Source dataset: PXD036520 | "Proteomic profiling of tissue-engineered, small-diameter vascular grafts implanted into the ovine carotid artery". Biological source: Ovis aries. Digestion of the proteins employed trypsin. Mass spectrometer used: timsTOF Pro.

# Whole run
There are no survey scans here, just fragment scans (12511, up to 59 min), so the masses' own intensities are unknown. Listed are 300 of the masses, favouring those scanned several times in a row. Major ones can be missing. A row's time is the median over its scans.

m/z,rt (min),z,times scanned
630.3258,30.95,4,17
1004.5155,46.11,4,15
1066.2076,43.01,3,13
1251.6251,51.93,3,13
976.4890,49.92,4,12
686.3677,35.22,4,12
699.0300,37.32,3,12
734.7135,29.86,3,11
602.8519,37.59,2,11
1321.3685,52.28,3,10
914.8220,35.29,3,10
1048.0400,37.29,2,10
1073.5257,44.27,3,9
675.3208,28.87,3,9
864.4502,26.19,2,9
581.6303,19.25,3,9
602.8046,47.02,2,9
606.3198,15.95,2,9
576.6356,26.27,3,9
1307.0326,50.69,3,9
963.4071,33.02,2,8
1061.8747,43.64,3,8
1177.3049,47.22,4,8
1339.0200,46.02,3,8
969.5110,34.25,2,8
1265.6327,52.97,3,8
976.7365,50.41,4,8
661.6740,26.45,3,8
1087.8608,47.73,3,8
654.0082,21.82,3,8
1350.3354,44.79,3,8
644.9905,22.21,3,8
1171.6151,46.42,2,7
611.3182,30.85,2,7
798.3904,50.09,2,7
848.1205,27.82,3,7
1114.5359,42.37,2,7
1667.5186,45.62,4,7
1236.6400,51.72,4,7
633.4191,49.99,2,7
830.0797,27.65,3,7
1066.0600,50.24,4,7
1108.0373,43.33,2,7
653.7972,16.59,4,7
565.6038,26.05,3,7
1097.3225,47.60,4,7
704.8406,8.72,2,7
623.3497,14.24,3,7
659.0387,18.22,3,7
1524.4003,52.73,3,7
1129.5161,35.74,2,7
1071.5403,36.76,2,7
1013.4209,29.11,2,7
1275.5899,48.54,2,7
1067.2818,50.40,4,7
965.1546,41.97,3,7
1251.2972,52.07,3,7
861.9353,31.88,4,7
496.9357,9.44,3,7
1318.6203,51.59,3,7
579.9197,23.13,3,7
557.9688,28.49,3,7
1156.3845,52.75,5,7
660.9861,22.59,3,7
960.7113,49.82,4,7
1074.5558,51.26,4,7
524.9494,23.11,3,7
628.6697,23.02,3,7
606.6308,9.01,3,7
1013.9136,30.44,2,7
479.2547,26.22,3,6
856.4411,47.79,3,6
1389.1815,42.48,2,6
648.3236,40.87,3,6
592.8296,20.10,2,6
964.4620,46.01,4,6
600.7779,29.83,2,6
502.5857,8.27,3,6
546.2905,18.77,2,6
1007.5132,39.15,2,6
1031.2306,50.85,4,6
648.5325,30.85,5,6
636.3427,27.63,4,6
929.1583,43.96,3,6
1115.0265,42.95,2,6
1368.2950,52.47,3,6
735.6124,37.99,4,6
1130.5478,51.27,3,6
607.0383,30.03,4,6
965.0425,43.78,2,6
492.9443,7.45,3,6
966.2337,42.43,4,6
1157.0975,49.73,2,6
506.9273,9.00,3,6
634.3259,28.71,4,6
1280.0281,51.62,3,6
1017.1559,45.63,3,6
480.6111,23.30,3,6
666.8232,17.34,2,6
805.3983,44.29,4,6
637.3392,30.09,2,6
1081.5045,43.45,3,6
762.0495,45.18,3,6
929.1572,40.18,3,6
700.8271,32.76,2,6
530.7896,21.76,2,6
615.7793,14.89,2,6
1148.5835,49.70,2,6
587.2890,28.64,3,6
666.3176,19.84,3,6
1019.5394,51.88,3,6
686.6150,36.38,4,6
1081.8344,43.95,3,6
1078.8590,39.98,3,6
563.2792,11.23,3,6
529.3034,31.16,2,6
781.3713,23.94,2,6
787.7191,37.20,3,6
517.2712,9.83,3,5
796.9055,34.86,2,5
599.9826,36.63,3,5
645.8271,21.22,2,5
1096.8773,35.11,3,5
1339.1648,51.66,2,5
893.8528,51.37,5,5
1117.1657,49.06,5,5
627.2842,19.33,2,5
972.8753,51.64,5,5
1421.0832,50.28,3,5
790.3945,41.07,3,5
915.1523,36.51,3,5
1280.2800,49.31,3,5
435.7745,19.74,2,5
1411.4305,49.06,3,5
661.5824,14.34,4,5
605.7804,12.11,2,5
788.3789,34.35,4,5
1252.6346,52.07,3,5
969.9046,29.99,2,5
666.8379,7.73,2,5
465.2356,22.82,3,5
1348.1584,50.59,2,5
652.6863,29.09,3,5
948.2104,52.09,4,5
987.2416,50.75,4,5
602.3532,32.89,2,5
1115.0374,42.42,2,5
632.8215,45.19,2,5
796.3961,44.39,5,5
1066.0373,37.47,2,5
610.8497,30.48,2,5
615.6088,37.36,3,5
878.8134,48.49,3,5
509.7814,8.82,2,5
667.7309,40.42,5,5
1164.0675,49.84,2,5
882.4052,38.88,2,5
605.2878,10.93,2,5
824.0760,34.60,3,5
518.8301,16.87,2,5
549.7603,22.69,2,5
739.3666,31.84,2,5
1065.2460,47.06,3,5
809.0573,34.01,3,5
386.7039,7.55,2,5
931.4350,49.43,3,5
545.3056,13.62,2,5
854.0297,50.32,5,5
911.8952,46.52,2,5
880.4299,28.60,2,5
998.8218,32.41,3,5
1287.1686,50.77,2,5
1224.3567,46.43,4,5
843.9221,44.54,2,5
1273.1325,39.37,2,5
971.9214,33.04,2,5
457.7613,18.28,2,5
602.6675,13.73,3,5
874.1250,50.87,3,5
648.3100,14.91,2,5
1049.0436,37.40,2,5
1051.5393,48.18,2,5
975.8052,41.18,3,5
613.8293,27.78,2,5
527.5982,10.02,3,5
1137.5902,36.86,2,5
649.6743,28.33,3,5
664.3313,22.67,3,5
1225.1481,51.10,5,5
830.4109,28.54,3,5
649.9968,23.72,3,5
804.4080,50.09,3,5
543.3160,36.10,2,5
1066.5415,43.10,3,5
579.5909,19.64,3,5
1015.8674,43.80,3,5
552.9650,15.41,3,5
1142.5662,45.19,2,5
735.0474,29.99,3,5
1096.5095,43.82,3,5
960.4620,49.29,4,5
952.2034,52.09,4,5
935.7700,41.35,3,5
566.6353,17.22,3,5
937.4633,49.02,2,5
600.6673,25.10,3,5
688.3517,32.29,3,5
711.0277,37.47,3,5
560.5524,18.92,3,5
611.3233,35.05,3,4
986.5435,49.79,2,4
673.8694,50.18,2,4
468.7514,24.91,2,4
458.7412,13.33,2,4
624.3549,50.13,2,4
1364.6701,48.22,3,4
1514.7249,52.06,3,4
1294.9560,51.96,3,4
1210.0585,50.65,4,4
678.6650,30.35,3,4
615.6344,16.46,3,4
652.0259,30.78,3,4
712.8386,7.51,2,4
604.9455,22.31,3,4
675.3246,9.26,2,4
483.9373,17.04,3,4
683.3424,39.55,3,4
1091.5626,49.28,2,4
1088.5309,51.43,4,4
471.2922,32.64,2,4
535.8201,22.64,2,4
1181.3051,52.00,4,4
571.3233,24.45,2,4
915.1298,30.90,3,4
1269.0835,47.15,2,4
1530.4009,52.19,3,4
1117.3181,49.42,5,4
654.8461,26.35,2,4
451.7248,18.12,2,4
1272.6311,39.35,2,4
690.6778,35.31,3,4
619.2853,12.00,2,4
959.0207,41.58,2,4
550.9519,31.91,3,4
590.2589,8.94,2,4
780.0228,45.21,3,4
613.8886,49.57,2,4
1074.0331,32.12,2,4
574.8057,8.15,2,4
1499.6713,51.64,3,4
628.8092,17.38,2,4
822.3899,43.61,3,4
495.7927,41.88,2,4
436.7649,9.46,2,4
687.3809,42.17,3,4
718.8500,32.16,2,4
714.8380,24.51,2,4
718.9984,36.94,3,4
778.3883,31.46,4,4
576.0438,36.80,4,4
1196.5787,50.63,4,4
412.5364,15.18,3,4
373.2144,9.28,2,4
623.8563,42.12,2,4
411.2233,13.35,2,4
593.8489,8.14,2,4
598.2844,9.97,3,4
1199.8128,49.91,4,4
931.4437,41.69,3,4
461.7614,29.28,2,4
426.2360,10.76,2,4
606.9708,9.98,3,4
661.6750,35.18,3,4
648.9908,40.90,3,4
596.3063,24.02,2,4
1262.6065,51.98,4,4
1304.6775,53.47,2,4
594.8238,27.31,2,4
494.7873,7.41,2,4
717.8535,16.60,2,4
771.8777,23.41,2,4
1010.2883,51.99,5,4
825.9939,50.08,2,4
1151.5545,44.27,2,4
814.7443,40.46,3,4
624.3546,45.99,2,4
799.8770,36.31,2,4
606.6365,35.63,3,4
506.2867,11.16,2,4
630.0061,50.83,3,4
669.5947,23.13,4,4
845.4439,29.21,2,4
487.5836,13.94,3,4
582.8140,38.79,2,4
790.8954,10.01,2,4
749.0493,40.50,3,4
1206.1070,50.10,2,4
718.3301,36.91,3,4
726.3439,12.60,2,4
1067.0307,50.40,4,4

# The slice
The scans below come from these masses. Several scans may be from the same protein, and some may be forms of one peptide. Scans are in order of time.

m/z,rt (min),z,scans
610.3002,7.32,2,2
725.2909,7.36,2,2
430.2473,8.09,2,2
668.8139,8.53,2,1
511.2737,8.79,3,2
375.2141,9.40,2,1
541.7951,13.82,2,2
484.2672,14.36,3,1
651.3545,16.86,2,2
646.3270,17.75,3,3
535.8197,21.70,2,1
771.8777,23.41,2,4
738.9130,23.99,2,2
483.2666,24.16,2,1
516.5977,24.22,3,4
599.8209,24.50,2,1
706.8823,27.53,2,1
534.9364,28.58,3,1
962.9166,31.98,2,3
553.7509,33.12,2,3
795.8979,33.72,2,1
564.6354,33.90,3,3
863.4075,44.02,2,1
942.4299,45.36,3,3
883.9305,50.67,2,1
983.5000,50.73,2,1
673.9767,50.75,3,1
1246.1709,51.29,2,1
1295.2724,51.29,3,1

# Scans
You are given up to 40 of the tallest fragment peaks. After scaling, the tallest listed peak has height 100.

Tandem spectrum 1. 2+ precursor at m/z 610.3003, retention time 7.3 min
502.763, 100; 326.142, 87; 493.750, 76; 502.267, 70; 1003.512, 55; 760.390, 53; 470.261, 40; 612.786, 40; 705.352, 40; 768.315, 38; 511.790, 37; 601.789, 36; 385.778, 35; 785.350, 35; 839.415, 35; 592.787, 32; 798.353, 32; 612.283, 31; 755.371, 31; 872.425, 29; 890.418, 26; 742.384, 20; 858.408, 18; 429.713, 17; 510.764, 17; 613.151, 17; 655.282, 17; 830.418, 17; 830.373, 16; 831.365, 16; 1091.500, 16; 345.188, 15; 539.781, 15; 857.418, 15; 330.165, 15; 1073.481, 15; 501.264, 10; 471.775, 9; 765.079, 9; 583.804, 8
Top candidate: SELANARDESK (confidence 99%)
From: FERM domain-containing protein (JEQ12_019915, A0A836CQ71)
Explained peaks: b3 330.17, y9-NH3^2 493.75, y9^2 502.27, p-NH3^2 601.79, y6 705.35, b7 742.38, b8 857.42, y8-H2O 872.43, y8 890.42, y9 1003.51, b10 1073.48

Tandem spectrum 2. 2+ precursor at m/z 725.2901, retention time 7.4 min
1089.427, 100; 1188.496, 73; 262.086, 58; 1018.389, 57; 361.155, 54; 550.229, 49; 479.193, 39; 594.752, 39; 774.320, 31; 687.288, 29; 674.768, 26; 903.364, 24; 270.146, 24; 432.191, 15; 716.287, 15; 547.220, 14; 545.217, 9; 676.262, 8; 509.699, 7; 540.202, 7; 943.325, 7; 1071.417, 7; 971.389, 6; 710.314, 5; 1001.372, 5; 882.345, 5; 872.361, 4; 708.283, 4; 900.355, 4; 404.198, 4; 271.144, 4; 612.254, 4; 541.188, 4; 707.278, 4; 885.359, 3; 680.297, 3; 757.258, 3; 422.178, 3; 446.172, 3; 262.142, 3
Top candidate: TC[Carbamidomethyl]VADESHAGC[Carbamidomethyl]DK (confidence 99%)
From: Albumin (ALB, P14639)
Explained peaks: b2 262.09, y2 262.14, b3 361.16, a4 404.20, b4 432.19, internal C[Carbamidomethyl]VAD 446.17, y4 479.19, y9^2 509.70, y10^2 545.22, b5 547.22, y5 550.23, y11^2 594.75, y12^2 674.77, b6 676.26, y6 687.29, p-H2O^2 716.29, y7 774.32, a8 872.36, b8-H2O 882.35, y8-H2O 885.36, b8 900.36, y8 903.36, b9 971.39, y9-NH3 1001.37, y9 1018.39, y10-H2O 1071.42, y10 1089.43, y11 1188.50

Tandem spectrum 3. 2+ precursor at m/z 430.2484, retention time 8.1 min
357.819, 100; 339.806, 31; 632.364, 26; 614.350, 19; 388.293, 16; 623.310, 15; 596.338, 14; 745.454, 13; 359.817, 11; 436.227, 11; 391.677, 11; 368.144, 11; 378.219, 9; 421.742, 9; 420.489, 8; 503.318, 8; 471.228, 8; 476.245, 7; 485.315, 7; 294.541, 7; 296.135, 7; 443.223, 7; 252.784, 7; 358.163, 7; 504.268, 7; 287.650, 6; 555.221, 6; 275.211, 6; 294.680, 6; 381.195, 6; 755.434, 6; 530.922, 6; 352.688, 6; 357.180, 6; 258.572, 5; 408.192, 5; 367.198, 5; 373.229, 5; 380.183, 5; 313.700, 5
Top candidate: NLEDIKK (confidence 98%)
From: Laminin subunit gamma 1 (LAMC1, A0AC11AXI8)
Explained peaks: y2 275.21, b3 357.18, internal LED 358.16, y6^2 373.23, y3 388.29, p-NH3^2 421.74, y4-H2O 485.32, y4 503.32, y5-H2O 614.35, y5 632.36, y6 745.45

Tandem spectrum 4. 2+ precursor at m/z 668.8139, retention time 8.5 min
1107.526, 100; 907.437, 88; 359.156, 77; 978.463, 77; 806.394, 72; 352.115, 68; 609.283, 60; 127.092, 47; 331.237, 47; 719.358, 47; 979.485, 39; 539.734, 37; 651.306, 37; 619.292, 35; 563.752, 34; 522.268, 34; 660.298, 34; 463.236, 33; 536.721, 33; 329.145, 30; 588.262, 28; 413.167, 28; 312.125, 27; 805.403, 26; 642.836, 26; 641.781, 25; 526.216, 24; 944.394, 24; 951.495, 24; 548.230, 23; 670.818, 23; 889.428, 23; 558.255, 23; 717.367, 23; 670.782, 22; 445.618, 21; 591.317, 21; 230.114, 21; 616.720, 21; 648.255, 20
Top candidate: TQEATSEDSQLK (confidence 85%)
From: Microtubule associated protein 4 (MAP4, A0AC11D9J4)
Explained peaks: b2 230.11, internal QEA 329.15, b3 359.16, b4-NH3 413.17, y11-H2O^2 609.28, p-NH3^2 660.30, y6 719.36, y7 806.39, y8-H2O 889.43, y8 907.44, y9 978.46, y10 1107.53

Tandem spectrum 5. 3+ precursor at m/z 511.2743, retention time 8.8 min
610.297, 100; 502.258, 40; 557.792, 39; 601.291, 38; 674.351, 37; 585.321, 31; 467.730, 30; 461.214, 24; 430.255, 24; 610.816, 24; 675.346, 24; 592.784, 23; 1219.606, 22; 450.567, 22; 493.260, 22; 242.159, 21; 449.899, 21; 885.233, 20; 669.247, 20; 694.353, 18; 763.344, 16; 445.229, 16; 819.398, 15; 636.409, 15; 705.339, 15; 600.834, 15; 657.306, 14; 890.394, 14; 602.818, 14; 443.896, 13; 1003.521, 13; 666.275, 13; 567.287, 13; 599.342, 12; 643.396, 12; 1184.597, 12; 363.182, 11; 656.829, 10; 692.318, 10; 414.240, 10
Compared with scan 1, this peptide measures about 312.22 Da heavier. Recurring here: scan 1's y6, y9 and y9^2.
Top candidate: ALKSELANARDESK (confidence 90%)
From: FERM domain-containing protein (JEQ12_019915, A0A836CQ71)
Explained peaks: y3 363.18, b8^2 414.24, y12^3 449.90, y9-H2O^2 493.26, y9^2 502.26, b11^2 585.32, y11-H2O^2 601.29, y11^2 610.30, y12^2 674.35, y6 705.34, y7 819.40, y9 1003.52, y11 1219.61

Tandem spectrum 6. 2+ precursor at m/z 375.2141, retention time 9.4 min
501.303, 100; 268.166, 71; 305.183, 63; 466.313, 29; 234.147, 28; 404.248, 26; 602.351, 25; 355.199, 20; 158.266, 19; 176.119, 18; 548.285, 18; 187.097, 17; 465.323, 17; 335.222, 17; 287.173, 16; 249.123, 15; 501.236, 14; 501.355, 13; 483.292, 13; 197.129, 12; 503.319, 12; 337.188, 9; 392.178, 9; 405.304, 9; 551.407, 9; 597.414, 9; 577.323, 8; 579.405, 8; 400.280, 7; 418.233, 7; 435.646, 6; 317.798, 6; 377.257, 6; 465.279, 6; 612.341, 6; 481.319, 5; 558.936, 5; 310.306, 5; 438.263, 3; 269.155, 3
Top candidate: FTPVASK (confidence 99%)
From: Zyxin (ZYX, A0AC11AQT0)
Explained peaks: internal PV 197.13, y2 234.15, b2 249.12, internal PVA 268.17, y3-H2O 287.17, y3 305.18, internal PVAS 355.20, y4 404.25, y5-H2O 483.29, y5 501.30, y6 602.35

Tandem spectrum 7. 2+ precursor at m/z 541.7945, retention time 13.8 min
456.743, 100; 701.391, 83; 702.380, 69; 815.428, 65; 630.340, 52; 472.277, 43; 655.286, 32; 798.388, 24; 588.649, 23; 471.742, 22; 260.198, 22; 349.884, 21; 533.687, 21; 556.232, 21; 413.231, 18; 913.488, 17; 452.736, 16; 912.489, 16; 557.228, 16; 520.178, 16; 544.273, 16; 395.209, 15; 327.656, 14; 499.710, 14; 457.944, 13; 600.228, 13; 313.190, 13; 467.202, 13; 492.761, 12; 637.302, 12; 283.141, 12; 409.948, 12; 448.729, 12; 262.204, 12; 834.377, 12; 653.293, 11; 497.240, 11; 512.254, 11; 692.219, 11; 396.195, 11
Top candidate: VAPNASAPDLK (confidence 99%)
From: Microtubule associated protein 4 (MAP4, A0AC11D9J4)
Explained peaks: y2 260.20, internal APN 283.14, y9^2 456.74, y4 472.28, y7 701.39, y8 815.43, y9 912.49, y9+i 913.49

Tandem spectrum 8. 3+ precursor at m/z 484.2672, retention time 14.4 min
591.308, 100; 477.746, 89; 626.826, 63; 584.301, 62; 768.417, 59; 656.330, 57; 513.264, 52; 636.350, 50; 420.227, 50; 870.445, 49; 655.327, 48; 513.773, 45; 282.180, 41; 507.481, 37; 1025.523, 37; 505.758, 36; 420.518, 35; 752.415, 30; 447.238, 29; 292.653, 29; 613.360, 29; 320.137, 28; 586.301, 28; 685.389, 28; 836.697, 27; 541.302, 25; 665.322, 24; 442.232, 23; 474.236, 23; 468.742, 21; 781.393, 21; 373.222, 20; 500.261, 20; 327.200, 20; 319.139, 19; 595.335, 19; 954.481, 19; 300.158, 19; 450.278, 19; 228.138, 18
Top candidate: VVAGVASALAHRYH (confidence 90%)
From: Hemoglobin subunit beta-C (HBBC, P68056) (or a close relative)
Explained peaks: y2 319.14, b4 327.20, y8-H2O^2 468.74, y8^2 477.75, y9^2 513.26, y11^2 591.31, y12^2 626.83, y8 954.48, y9 1025.52

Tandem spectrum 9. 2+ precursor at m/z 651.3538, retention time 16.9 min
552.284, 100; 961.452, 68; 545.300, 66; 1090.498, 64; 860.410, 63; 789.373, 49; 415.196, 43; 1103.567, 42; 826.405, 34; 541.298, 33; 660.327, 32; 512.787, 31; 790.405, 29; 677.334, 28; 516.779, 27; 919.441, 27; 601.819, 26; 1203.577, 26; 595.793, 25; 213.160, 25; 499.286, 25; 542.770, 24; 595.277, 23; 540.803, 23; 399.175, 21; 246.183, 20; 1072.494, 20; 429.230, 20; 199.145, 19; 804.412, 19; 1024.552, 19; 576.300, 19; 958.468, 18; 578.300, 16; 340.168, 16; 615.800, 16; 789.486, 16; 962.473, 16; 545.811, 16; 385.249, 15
Top candidate: VVALDKNFHMK (confidence 99%)
From: Zyxin (ZYX, A0AC11AQT0)
Explained peaks: b2 199.15, internal NFH 399.18, y9^2 552.28, b10^2 578.30, y10^2 601.82, y6 804.41, y7 919.44, b9 1024.55, y9 1103.57

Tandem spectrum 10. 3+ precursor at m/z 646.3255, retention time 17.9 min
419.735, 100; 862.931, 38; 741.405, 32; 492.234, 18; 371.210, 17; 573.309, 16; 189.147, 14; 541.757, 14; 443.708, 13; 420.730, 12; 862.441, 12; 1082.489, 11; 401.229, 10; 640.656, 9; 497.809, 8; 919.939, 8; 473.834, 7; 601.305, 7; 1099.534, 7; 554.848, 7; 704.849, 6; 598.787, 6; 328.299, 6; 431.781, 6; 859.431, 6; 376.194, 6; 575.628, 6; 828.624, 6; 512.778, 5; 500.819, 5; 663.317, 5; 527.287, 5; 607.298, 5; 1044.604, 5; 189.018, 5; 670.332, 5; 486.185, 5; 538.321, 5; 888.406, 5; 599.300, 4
Top candidate: VNPFRPGDSEPPAAAGAQR (confidence 60%)
From: Zyxin (ZYX, A0AC11AQT0), if the peptide is right
Explained peaks: y8^2 371.21, b7-NH3^2 376.19, y9^2 419.74, internal PGDSE 486.19, b10-NH3^2 541.76, y6 573.31, b11^2 598.79, p-NH3^3 640.66, y8 741.41, y17^2 862.44, b10-NH3 1082.49, b10 1099.53

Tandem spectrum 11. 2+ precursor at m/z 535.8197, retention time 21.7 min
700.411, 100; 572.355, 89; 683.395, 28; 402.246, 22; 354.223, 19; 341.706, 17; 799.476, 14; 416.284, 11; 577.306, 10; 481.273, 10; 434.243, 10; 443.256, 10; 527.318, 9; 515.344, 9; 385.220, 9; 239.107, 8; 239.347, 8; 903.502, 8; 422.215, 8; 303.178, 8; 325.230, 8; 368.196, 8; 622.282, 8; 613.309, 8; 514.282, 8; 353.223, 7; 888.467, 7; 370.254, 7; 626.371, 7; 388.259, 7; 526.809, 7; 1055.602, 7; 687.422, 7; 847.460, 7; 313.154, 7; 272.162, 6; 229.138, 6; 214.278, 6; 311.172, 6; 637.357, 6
Top candidate: LGTVQGIVGAR (confidence 99%)
From: Laminin subunit beta-2 (JEQ12_008477, A0A835ZWB6)
Explained peaks: b3 272.16, y3 303.18, b4-H2O 353.22, y4-NH3 385.22, y4 402.25, b5-H2O 481.27, p-H2O^2 526.81, y6 572.36, y7 700.41, y8 799.48

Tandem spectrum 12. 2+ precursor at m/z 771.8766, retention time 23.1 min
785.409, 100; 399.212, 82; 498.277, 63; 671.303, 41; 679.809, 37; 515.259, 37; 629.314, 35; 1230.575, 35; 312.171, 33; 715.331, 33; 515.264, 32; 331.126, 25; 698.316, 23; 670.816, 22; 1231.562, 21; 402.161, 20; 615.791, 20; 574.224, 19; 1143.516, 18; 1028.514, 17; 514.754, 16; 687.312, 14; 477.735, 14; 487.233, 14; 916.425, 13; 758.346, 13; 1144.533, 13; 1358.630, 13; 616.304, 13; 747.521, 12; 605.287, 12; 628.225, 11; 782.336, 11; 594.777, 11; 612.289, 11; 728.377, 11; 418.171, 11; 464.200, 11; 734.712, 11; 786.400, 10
Top candidate: LAQSN[Deamidated]GWGVMVSHR (confidence 99%)
From: phosphopyruvate hydratase (JEQ12_003735, A0A836A8M8)
Explained peaks: internal QSN[Deamidated] 331.13, y3 399.21, internal AQSN[Deamidated] 402.16, y8-NH3^2 477.74, y4 498.28, y9^2 514.75, y5-NH3 612.29, y11^2 615.79, y5 629.31, y12-H2O^2 670.82, y12-NH3^2 671.30, y12^2 679.81, y13^2 715.33, y6 728.38, b7 758.35, y7 785.41, y9 1028.51, y10 1143.52, b11 1144.53, y11 1230.58, b12 1231.56, y12 1358.63

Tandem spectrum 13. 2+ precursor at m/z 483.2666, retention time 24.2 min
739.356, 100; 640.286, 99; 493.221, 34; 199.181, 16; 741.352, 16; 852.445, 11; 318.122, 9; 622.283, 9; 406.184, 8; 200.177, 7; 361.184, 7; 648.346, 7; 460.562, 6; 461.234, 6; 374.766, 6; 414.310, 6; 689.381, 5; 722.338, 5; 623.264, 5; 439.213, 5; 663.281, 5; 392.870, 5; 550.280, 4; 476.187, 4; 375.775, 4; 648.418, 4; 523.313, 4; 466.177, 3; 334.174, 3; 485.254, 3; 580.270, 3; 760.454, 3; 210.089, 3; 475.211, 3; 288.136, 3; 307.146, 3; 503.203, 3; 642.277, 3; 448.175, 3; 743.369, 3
Top candidate: IIVFSAC[Carbamidomethyl]R (confidence 99%)
From: Rho GTPase activating protein 1 (ARHGAP1, A0AC11CIX0)
Explained peaks: a2 199.18, y2-NH3 318.12, internal VFS 334.17, y3 406.18, internal FSAC[Carbamidomethyl] 466.18, y4-H2O 475.21, y4-NH3 476.19, y4 493.22, y5-H2O 622.28, y5-NH3 623.26, y5 640.29, y6-NH3 722.34, y6 739.36, y7 852.45

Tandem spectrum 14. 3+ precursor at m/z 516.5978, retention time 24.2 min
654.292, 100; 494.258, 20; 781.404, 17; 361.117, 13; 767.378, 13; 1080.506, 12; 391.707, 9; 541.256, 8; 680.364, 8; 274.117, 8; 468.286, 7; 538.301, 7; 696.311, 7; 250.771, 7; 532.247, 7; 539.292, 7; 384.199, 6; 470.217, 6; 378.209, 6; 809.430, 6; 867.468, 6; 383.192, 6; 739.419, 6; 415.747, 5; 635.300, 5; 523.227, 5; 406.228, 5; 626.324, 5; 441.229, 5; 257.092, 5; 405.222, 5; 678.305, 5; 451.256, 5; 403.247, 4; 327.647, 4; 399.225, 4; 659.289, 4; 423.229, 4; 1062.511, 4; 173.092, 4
Top candidate: LKPEPDTLC[Carbamidomethyl]AEFK (confidence 99%)
From: Albumin (ALB, P14639)
Explained peaks: y5^2 327.65, internal C[Carbamidomethyl]AE 361.12, y3 423.23, b4-NH3 451.26, b4 468.29, y4 494.26, y9-NH3^2 532.25, y5 654.29, b6 680.36, y6 767.38, b7 781.40, y9-H2O 1062.51, y9 1080.51

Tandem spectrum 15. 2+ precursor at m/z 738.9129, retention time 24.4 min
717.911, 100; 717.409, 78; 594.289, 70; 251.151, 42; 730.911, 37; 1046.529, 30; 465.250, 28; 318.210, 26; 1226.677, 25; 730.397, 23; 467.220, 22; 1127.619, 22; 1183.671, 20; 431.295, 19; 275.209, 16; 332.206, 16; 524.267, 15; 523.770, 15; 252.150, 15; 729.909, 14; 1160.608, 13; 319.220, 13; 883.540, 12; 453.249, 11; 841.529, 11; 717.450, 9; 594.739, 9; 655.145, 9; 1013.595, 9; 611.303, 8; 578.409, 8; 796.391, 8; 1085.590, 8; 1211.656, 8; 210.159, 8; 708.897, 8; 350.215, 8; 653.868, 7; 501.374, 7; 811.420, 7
Top candidate: HLVDEPQNLIK[Carbamyl]K (confidence 75%); or HLVDEPQNLIKK[Carbamyl] (confidence 15%)
Positional isomers that this scan does not fully resolve.
From: Albumin (ALB, P14639)
Explained peaks, taking the likeliest candidate: b2 251.15, y2 318.21, b3-H2O 332.21, b3 350.22, y3 431.30, internal PQNL 453.25, b4 465.25, b8^2 467.22, b9^2 523.77, b9^2+i 524.27, b5 594.29, p-H2O^2 729.91, p-NH3^2 730.40, y7 883.54, b9 1046.53, y9 1127.62, y10 1226.68

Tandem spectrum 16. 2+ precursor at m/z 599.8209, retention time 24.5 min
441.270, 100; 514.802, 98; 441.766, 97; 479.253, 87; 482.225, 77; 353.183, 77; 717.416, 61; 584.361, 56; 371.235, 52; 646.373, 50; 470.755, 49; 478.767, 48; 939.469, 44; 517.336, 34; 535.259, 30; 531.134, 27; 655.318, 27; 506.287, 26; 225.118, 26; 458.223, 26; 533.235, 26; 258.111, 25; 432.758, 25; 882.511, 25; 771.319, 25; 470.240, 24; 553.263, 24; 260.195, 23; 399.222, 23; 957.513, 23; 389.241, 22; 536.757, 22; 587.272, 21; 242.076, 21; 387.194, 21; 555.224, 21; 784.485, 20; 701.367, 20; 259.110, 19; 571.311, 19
Top candidate: [Gln->pyro-Glu]-QLQEAEKELK (confidence 99%)
From: Laminin subunit gamma 1 (LAMC1, A0AC11AXI8)
Explained peaks: y2 260.20, b3 353.18, y3 389.24, internal EAEK 458.22, y8-NH3^2 479.25, b4 482.23, y4 517.34, b5 553.26, y5 646.37, y6 717.42

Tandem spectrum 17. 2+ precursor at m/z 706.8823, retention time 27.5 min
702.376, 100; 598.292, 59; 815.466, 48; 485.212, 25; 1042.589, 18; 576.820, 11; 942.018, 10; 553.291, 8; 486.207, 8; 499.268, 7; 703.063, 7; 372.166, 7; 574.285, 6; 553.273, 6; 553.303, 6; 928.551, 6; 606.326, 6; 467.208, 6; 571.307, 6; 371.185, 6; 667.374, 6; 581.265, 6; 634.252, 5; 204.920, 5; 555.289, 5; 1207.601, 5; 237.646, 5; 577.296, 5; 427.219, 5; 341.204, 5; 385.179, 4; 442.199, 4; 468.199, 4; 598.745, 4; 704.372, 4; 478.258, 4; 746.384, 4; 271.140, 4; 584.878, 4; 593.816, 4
Top candidate: [Carbamyl]-GAAQNIIPASTGAAK (confidence 30%)
From: Glyceraldehyde-3-phosphate dehydrogenase (GAPDH, Q28554), if the peptide is right
Explained peaks: internal AAQ 271.14, b5-H2O 467.21, b5 485.21, y12-H2O^2 576.82, b6-NH3 581.27, b6 598.29, y8 702.38, y9 815.47, y10 928.55, y11 1042.59

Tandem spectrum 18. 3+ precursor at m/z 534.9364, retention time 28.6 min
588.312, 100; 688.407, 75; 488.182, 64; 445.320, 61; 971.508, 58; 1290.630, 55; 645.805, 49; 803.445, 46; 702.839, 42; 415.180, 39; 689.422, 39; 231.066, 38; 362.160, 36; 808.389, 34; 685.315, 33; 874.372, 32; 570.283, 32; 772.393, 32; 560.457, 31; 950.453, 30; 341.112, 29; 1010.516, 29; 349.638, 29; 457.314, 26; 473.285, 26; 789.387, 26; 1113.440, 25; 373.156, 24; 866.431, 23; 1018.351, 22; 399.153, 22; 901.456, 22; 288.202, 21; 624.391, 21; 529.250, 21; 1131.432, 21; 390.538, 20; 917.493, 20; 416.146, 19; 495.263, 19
Top candidate: VVDDWANDGWGLKK (confidence 90%)
From: Calnexin (CANX, A0AC11DFG2)
Explained peaks: internal DWA 373.16, y4 445.32, internal DDWA 488.18, p-NH3^3 529.25, y6 688.41, y12^2 702.84, y7 803.45, y8 917.49, y9-NH3 971.51

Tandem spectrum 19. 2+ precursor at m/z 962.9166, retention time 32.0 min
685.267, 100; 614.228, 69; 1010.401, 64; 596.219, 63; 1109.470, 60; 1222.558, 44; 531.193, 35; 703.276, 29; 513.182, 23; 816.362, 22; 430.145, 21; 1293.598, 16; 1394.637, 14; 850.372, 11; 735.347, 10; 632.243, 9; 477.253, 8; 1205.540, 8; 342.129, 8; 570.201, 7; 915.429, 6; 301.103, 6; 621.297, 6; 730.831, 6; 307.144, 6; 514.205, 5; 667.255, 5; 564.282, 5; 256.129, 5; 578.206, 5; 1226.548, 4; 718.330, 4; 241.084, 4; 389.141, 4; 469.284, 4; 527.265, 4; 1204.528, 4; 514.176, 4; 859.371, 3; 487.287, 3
Top candidate: unidentified

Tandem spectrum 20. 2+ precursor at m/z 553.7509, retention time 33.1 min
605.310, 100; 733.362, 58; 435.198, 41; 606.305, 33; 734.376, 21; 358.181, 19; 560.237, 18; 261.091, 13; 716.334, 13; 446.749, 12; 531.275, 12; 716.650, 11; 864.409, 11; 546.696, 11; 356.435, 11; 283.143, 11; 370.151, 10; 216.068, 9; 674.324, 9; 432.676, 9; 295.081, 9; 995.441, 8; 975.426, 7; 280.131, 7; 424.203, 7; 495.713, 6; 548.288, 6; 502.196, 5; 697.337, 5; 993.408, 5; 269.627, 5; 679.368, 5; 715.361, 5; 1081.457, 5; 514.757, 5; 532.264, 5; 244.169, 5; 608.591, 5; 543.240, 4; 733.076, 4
Top candidate: [Acetyl]-AEMQGLMER (confidence 99%)
From: Cyclase associated actin cytoskeleton regulatory protein 2 (CAP2, A0AC11CV50)
Explained peaks: internal EM 261.09, y6-H2O^2 358.18, y3 435.20, b4 502.20, y4 548.29, y5 605.31, y6-H2O 715.36, y6-NH3 716.33, y6 733.36, y7 864.41, y8-H2O 975.43

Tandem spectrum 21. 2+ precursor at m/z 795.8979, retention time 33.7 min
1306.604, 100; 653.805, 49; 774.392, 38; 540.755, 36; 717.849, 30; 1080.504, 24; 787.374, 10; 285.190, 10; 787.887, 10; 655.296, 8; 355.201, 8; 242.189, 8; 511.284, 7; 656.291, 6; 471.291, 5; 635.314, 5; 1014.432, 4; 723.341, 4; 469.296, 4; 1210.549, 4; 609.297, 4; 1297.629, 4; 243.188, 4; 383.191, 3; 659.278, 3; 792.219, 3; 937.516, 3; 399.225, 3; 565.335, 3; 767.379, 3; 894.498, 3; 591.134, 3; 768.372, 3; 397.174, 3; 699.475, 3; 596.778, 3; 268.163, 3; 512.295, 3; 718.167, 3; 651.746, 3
Against scan 14, this peptide measures about 43.01 Da heavier. The peaks in common include that scan's y6 and y9. Shifted by that mass: that scan's b4 to 511.28.
Top candidate: [Carbamyl]-LKPEPDTLC[Carbamidomethyl]AEFK (confidence 80%)
From: Albumin (ALB, P14639), if the peptide is right
Explained peaks: b2-NH3 268.16, b2 285.19, internal KPE 355.20, b4 511.28, y9^2 540.76, y11^2 653.81, y12^2 717.85, y6 767.38, p-NH3^2 787.37, b8 937.52, y9 1080.50, b11 1297.63, y11 1306.60

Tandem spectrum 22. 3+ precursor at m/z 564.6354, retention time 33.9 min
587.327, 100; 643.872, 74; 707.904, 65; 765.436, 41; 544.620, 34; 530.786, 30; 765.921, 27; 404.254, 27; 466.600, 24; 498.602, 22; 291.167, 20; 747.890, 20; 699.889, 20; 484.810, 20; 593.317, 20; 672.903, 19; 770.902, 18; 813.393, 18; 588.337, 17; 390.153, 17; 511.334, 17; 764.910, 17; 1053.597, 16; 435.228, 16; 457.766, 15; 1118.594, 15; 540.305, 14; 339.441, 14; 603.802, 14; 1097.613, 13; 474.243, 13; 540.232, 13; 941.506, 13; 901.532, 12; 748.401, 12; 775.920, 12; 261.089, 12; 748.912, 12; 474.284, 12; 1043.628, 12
Top candidate: YNQILRIEEELGSK (confidence 99%)
From: phosphopyruvate hydratase (JEQ12_003735, A0A836A8M8)
Explained peaks: b2-NH3 261.09, y3 291.17, y4 404.25, internal QILR 511.33, y9^2 530.79, y10^2 587.33, y11^2 643.87, y12^2 707.90, y13^2 764.91, b7 901.53

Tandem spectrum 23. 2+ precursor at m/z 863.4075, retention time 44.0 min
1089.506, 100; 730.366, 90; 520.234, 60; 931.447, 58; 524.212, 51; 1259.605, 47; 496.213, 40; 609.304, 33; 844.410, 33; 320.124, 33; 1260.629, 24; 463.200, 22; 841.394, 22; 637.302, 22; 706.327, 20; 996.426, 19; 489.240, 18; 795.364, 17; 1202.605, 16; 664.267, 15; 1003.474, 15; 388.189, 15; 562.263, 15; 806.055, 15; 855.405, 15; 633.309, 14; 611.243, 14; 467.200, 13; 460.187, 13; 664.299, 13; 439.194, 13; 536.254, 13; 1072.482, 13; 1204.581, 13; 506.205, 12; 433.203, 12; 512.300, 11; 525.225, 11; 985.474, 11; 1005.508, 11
Top candidate: DGFFGLSASNPLGC[Carbamidomethyl]QR (confidence 99%)
From: Laminin subunit beta-2 (JEQ12_008477, A0A835ZWB6)
Explained peaks: b3 320.12, a4 439.19, y3 463.20, b4 467.20, b5-H2O 506.21, y4 520.23, b5 524.21, y10-H2O^2 536.25, a6 609.30, y5 633.31, b6 637.30, b7-H2O 706.33, y6 730.37, b8 795.36, y7 844.41, y8 931.45, b10 996.43, y10-NH3 1072.48, y10 1089.51, y11 1202.61, y12 1259.61

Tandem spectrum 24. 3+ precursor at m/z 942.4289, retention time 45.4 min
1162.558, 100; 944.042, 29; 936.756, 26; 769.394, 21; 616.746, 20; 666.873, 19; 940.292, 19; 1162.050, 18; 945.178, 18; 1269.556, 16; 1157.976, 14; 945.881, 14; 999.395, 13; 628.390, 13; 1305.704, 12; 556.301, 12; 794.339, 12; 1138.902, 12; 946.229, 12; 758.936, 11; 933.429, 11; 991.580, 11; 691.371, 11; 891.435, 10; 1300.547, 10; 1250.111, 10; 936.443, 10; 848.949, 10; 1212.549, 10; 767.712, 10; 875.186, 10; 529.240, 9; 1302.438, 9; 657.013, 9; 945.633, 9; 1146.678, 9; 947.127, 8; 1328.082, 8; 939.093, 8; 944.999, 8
Top candidate: C[Pyro-carbamidomethyl]C[Carbamidomethyl]AKPESERMPC[Carbamidomethyl]TEDYLSLILNR (confidence 40%)
From: Albumin (ALB, P14639), if the peptide is right
Explained peaks: b10^2 616.75, p-H2O^3 936.44, p-NH3^3 936.76, y8 991.58, b16^2 999.40, y19^2 1162.05

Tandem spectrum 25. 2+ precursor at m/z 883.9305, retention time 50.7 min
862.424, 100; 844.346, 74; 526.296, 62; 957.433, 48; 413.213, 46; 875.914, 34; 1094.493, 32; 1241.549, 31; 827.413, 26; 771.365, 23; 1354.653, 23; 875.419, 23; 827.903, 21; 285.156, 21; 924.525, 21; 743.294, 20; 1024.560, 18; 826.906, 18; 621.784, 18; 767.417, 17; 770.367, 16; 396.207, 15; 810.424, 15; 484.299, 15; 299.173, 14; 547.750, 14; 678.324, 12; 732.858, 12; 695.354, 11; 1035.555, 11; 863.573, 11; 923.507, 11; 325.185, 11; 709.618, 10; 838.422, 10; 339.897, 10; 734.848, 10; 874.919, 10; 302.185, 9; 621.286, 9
Top candidate: [Carbamyl]-ALGQLFHITC[Carbamidomethyl]FTC[Carbamidomethyl]R (confidence 90%)
From: Zyxin (ZYX, A0AC11AQT0)
Explained peaks: b3 285.16, internal LGQ 299.17, b4 413.21, b5 526.30, y8^2 547.75, y9^2 621.29, y11-H2O^2 732.86, y5 743.29, y12^2 770.37, b7 810.42, y13^2 826.91, y13^2+i 827.41, y6 844.35, p-H2O^2 874.92, p-NH3^2 875.42, p-NH3^2+i 875.91, b8 923.51, y7 957.43, b9 1024.56, y8 1094.49, y9 1241.55, y10 1354.65

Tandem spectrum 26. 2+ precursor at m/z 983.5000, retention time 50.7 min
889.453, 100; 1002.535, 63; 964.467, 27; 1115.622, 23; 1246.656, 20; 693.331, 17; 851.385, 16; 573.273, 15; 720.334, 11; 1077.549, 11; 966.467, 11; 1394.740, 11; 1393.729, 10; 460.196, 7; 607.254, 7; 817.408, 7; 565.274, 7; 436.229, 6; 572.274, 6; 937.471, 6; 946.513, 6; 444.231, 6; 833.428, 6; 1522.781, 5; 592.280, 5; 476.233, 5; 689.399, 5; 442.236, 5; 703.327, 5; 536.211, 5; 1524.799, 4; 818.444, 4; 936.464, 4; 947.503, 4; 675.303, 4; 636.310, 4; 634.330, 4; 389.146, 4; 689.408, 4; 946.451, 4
Top candidate: LAMQEFMILPVGAENFR (confidence 99%)
From: phosphopyruvate hydratase (JEQ12_003735, A0A836A8M8)
Explained peaks: y3 436.23, b4 444.23, y4 565.27, b5 573.27, y5 636.31, y6 693.33, b6 720.33, y14-NH3^2 817.41, b7 851.39, y8 889.45, a8 936.46, b8-H2O 946.45, b8 964.47, y9 1002.54, b9 1077.55, y10 1115.62, y11 1246.66, y12 1393.73, y12+i 1394.74, y13 1522.78

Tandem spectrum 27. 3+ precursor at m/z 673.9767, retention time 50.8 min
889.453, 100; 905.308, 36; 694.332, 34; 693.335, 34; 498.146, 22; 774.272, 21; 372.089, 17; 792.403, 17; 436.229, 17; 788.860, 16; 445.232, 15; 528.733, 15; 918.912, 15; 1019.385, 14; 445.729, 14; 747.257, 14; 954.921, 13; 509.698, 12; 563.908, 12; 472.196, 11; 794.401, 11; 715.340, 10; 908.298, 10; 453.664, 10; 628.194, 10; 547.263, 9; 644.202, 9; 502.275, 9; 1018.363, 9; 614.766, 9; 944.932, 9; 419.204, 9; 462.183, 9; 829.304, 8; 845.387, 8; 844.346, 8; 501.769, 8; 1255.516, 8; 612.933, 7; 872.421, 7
Top candidate: LAM[Oxidation]QEFMILPVGAENFR with a calcium ion in place of two protons (+37.947 Da) (unlocalised) (confidence 25%); or LAMQEFM[Oxidation]ILPVGAENFR and a calcium ion in place of two protons (+37.947 Da), position not fixed by the fragments (confidence 15%)
Positional isomers that this scan does not fully resolve.
From: phosphopyruvate hydratase (JEQ12_003735, A0A836A8M8), if the peptide is right
Explained peaks, taking the likeliest candidate: y3-NH3 419.20, y3 436.23, y8^2 445.23, y9^2 501.77, y9^2+i 502.28, y4-H2O 547.26, y6 693.34, b6 774.27, y7 792.40, y8-NH3 872.42, y8 889.45, b7 905.31, y16-H2O^2 944.93

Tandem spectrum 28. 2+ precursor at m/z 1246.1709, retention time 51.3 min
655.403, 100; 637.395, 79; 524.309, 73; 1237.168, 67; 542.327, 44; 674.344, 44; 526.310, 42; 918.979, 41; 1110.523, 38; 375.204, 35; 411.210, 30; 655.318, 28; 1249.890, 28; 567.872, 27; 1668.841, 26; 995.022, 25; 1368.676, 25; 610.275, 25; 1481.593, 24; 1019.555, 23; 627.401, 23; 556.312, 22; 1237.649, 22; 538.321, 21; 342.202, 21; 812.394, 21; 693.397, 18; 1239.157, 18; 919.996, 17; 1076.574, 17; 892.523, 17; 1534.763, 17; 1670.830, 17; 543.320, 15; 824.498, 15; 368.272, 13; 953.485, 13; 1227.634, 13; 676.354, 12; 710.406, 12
Top candidate: VLELSIPASPEQIQQLAGEIAER (confidence 90%)
From: Laminin subunit beta-2 (JEQ12_008477, A0A835ZWB6)
Explained peaks: b3 342.20, y3 375.20, b5-H2O 524.31, b5 542.33, b6-H2O 637.40, b6 655.40, y6 674.34, b9-H2O 892.52, y17^2 918.98, p-H2O^2 1237.17, p-NH3^2 1237.65, y15 1668.84

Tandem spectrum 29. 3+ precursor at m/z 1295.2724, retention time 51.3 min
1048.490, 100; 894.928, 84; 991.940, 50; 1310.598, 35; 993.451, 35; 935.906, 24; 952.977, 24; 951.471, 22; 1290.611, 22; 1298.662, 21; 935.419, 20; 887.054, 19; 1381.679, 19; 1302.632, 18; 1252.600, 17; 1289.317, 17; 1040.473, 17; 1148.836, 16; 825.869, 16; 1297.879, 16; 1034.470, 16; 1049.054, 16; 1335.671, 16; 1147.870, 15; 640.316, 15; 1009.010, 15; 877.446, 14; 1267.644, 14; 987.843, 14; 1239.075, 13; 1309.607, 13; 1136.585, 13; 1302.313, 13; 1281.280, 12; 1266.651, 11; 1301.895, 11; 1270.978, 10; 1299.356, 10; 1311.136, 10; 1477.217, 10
Top candidate: NMEEPIALHEMDTSN[Deamidated]GVLLPFYDPDTSIIYLC[Carbamidomethyl]GK (confidence 40%)
From: Coronin 1C (CORO1C, A0AC11B4K7), if the peptide is right
Explained peaks: y5 640.32, y15^2 894.93, b17^2 935.42, y16^2 951.47, b18^2 991.94, b19^2 1048.49, y18-NH3^2 1049.05, y11 1266.65, y11+i 1267.64, b23^2 1309.61, y12 1381.68

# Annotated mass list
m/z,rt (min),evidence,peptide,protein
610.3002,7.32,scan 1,SELANARDESK,FERM domain-containing protein (A0A836CQ71)
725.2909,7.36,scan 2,TC[Carbamidomethyl]VADESHAGC[Carbamidomethyl]DK,ALB
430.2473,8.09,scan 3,NLEDIKK,LAMC1
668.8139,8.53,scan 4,TQEATSEDSQLK,MAP4
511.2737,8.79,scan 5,ALKSELANARDESK,FERM domain-containing protein (A0A836CQ71)
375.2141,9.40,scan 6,FTPVASK,ZYX
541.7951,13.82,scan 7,VAPNASAPDLK,MAP4
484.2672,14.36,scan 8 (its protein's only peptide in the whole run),VVAGVASALAHRYH,HBBC (or a close relative) (rests on one peptide)
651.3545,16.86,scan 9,VVALDKNFHMK,ZYX
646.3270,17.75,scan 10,VNPFRPGDSEPPAAAGAQR (uncertain),"ZYX, if the peptide is right"
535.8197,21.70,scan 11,LGTVQGIVGAR,Laminin subunit beta-2 (A0A835ZWB6)
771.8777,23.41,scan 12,LAQSN[Deamidated]GWGVMVSHR,phosphopyruvate hydratase (A0A836A8M8)
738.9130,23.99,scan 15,HLVDEPQNLIK[Carbamyl]K (site uncertain),ALB
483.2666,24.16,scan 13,IIVFSAC[Carbamidomethyl]R,ARHGAP1
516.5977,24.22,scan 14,LKPEPDTLC[Carbamidomethyl]AEFK,ALB
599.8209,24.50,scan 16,[Gln->pyro-Glu]-QLQEAEKELK,LAMC1
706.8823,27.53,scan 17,[Carbamyl]-GAAQNIIPASTGAAK (only a guess),"GAPDH, if the peptide is right"
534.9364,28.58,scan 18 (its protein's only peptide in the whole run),VVDDWANDGWGLKK,CANX (rests on one peptide)
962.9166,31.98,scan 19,unlabelled,-
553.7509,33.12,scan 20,[Acetyl]-AEMQGLMER,CAP2
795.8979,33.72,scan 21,[Carbamyl]-LKPEPDTLC[Carbamidomethyl]AEFK (uncertain),"ALB, if the peptide is right"
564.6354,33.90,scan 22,YNQILRIEEELGSK,phosphopyruvate hydratase (A0A836A8M8)
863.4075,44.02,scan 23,DGFFGLSASNPLGC[Carbamidomethyl]QR,Laminin subunit beta-2 (A0A835ZWB6)
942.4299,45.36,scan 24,C[Pyro-carbamidomethyl]C[Carbamidomethyl]AKPESERMPC[Carbamidomethyl]TEDYLSLILNR (only a guess),"ALB, if the peptide is right"
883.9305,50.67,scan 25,[Carbamyl]-ALGQLFHITC[Carbamidomethyl]FTC[Carbamidomethyl]R,ZYX
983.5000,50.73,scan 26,LAMQEFMILPVGAENFR,phosphopyruvate hydratase (A0A836A8M8)
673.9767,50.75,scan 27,LAM[Oxidation]QEFMILPVGAENFR with a calcium ion in place of two protons (+37.947 Da); the site is not settled (only a guess),"phosphopyruvate hydratase (A0A836A8M8), if the peptide is right"
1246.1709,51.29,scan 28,VLELSIPASPEQIQQLAGEIAER,Laminin subunit beta-2 (A0A835ZWB6)
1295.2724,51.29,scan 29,NMEEPIALHEMDTSN[Deamidated]GVLLPFYDPDTSIIYLC[Carbamidomethyl]GK (only a guess),"CORO1C, if the peptide is right"

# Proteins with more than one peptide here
- Scans 1 and 5: 2 peptides of FERM domain-containing protein (JEQ12_019915, A0A836CQ71). These scans cover residues 607-620 of its 660 residues.
- Scans 2, 14 and 15: 3 peptides of Albumin (ALB, P14639). These scans cover residues 76-88, 139-151 and 402-413 of its 607 residues. Scans 21 and 24 may belong here too.
- Scans 3 and 16: 2 peptides of Laminin subunit gamma 1 (LAMC1, A0AC11AXI8). These scans cover residues 1466-1475 and 1587-1593 of its 1608 residues.
- Scans 4 and 7: 2 peptides of Microtubule associated protein 4 (MAP4, A0AC11D9J4). These scans cover residues 548-559 and 1984-1994 of its 2213 residues.
- Scans 6, 9 and 25: 3 peptides of Zyxin (ZYX, A0AC11AQT0). These scans cover residues 314-320, 442-455 and 565-575 of its 612 residues. Scan 10 may belong here too.
- Scans 11, 23 and 28: 3 peptides of Laminin subunit beta-2 (JEQ12_008477, A0A835ZWB6). These scans cover residues 1377-1392, 2161-2171 and 2463-2485 of its 2721 residues.
- Scans 12, 22 and 26: 3 peptides of phosphopyruvate hydratase (JEQ12_003735, A0A836A8M8). These scans cover residues 180-196, 376-389 and 424-437 of its 451 residues. Scan 27 may belong here too.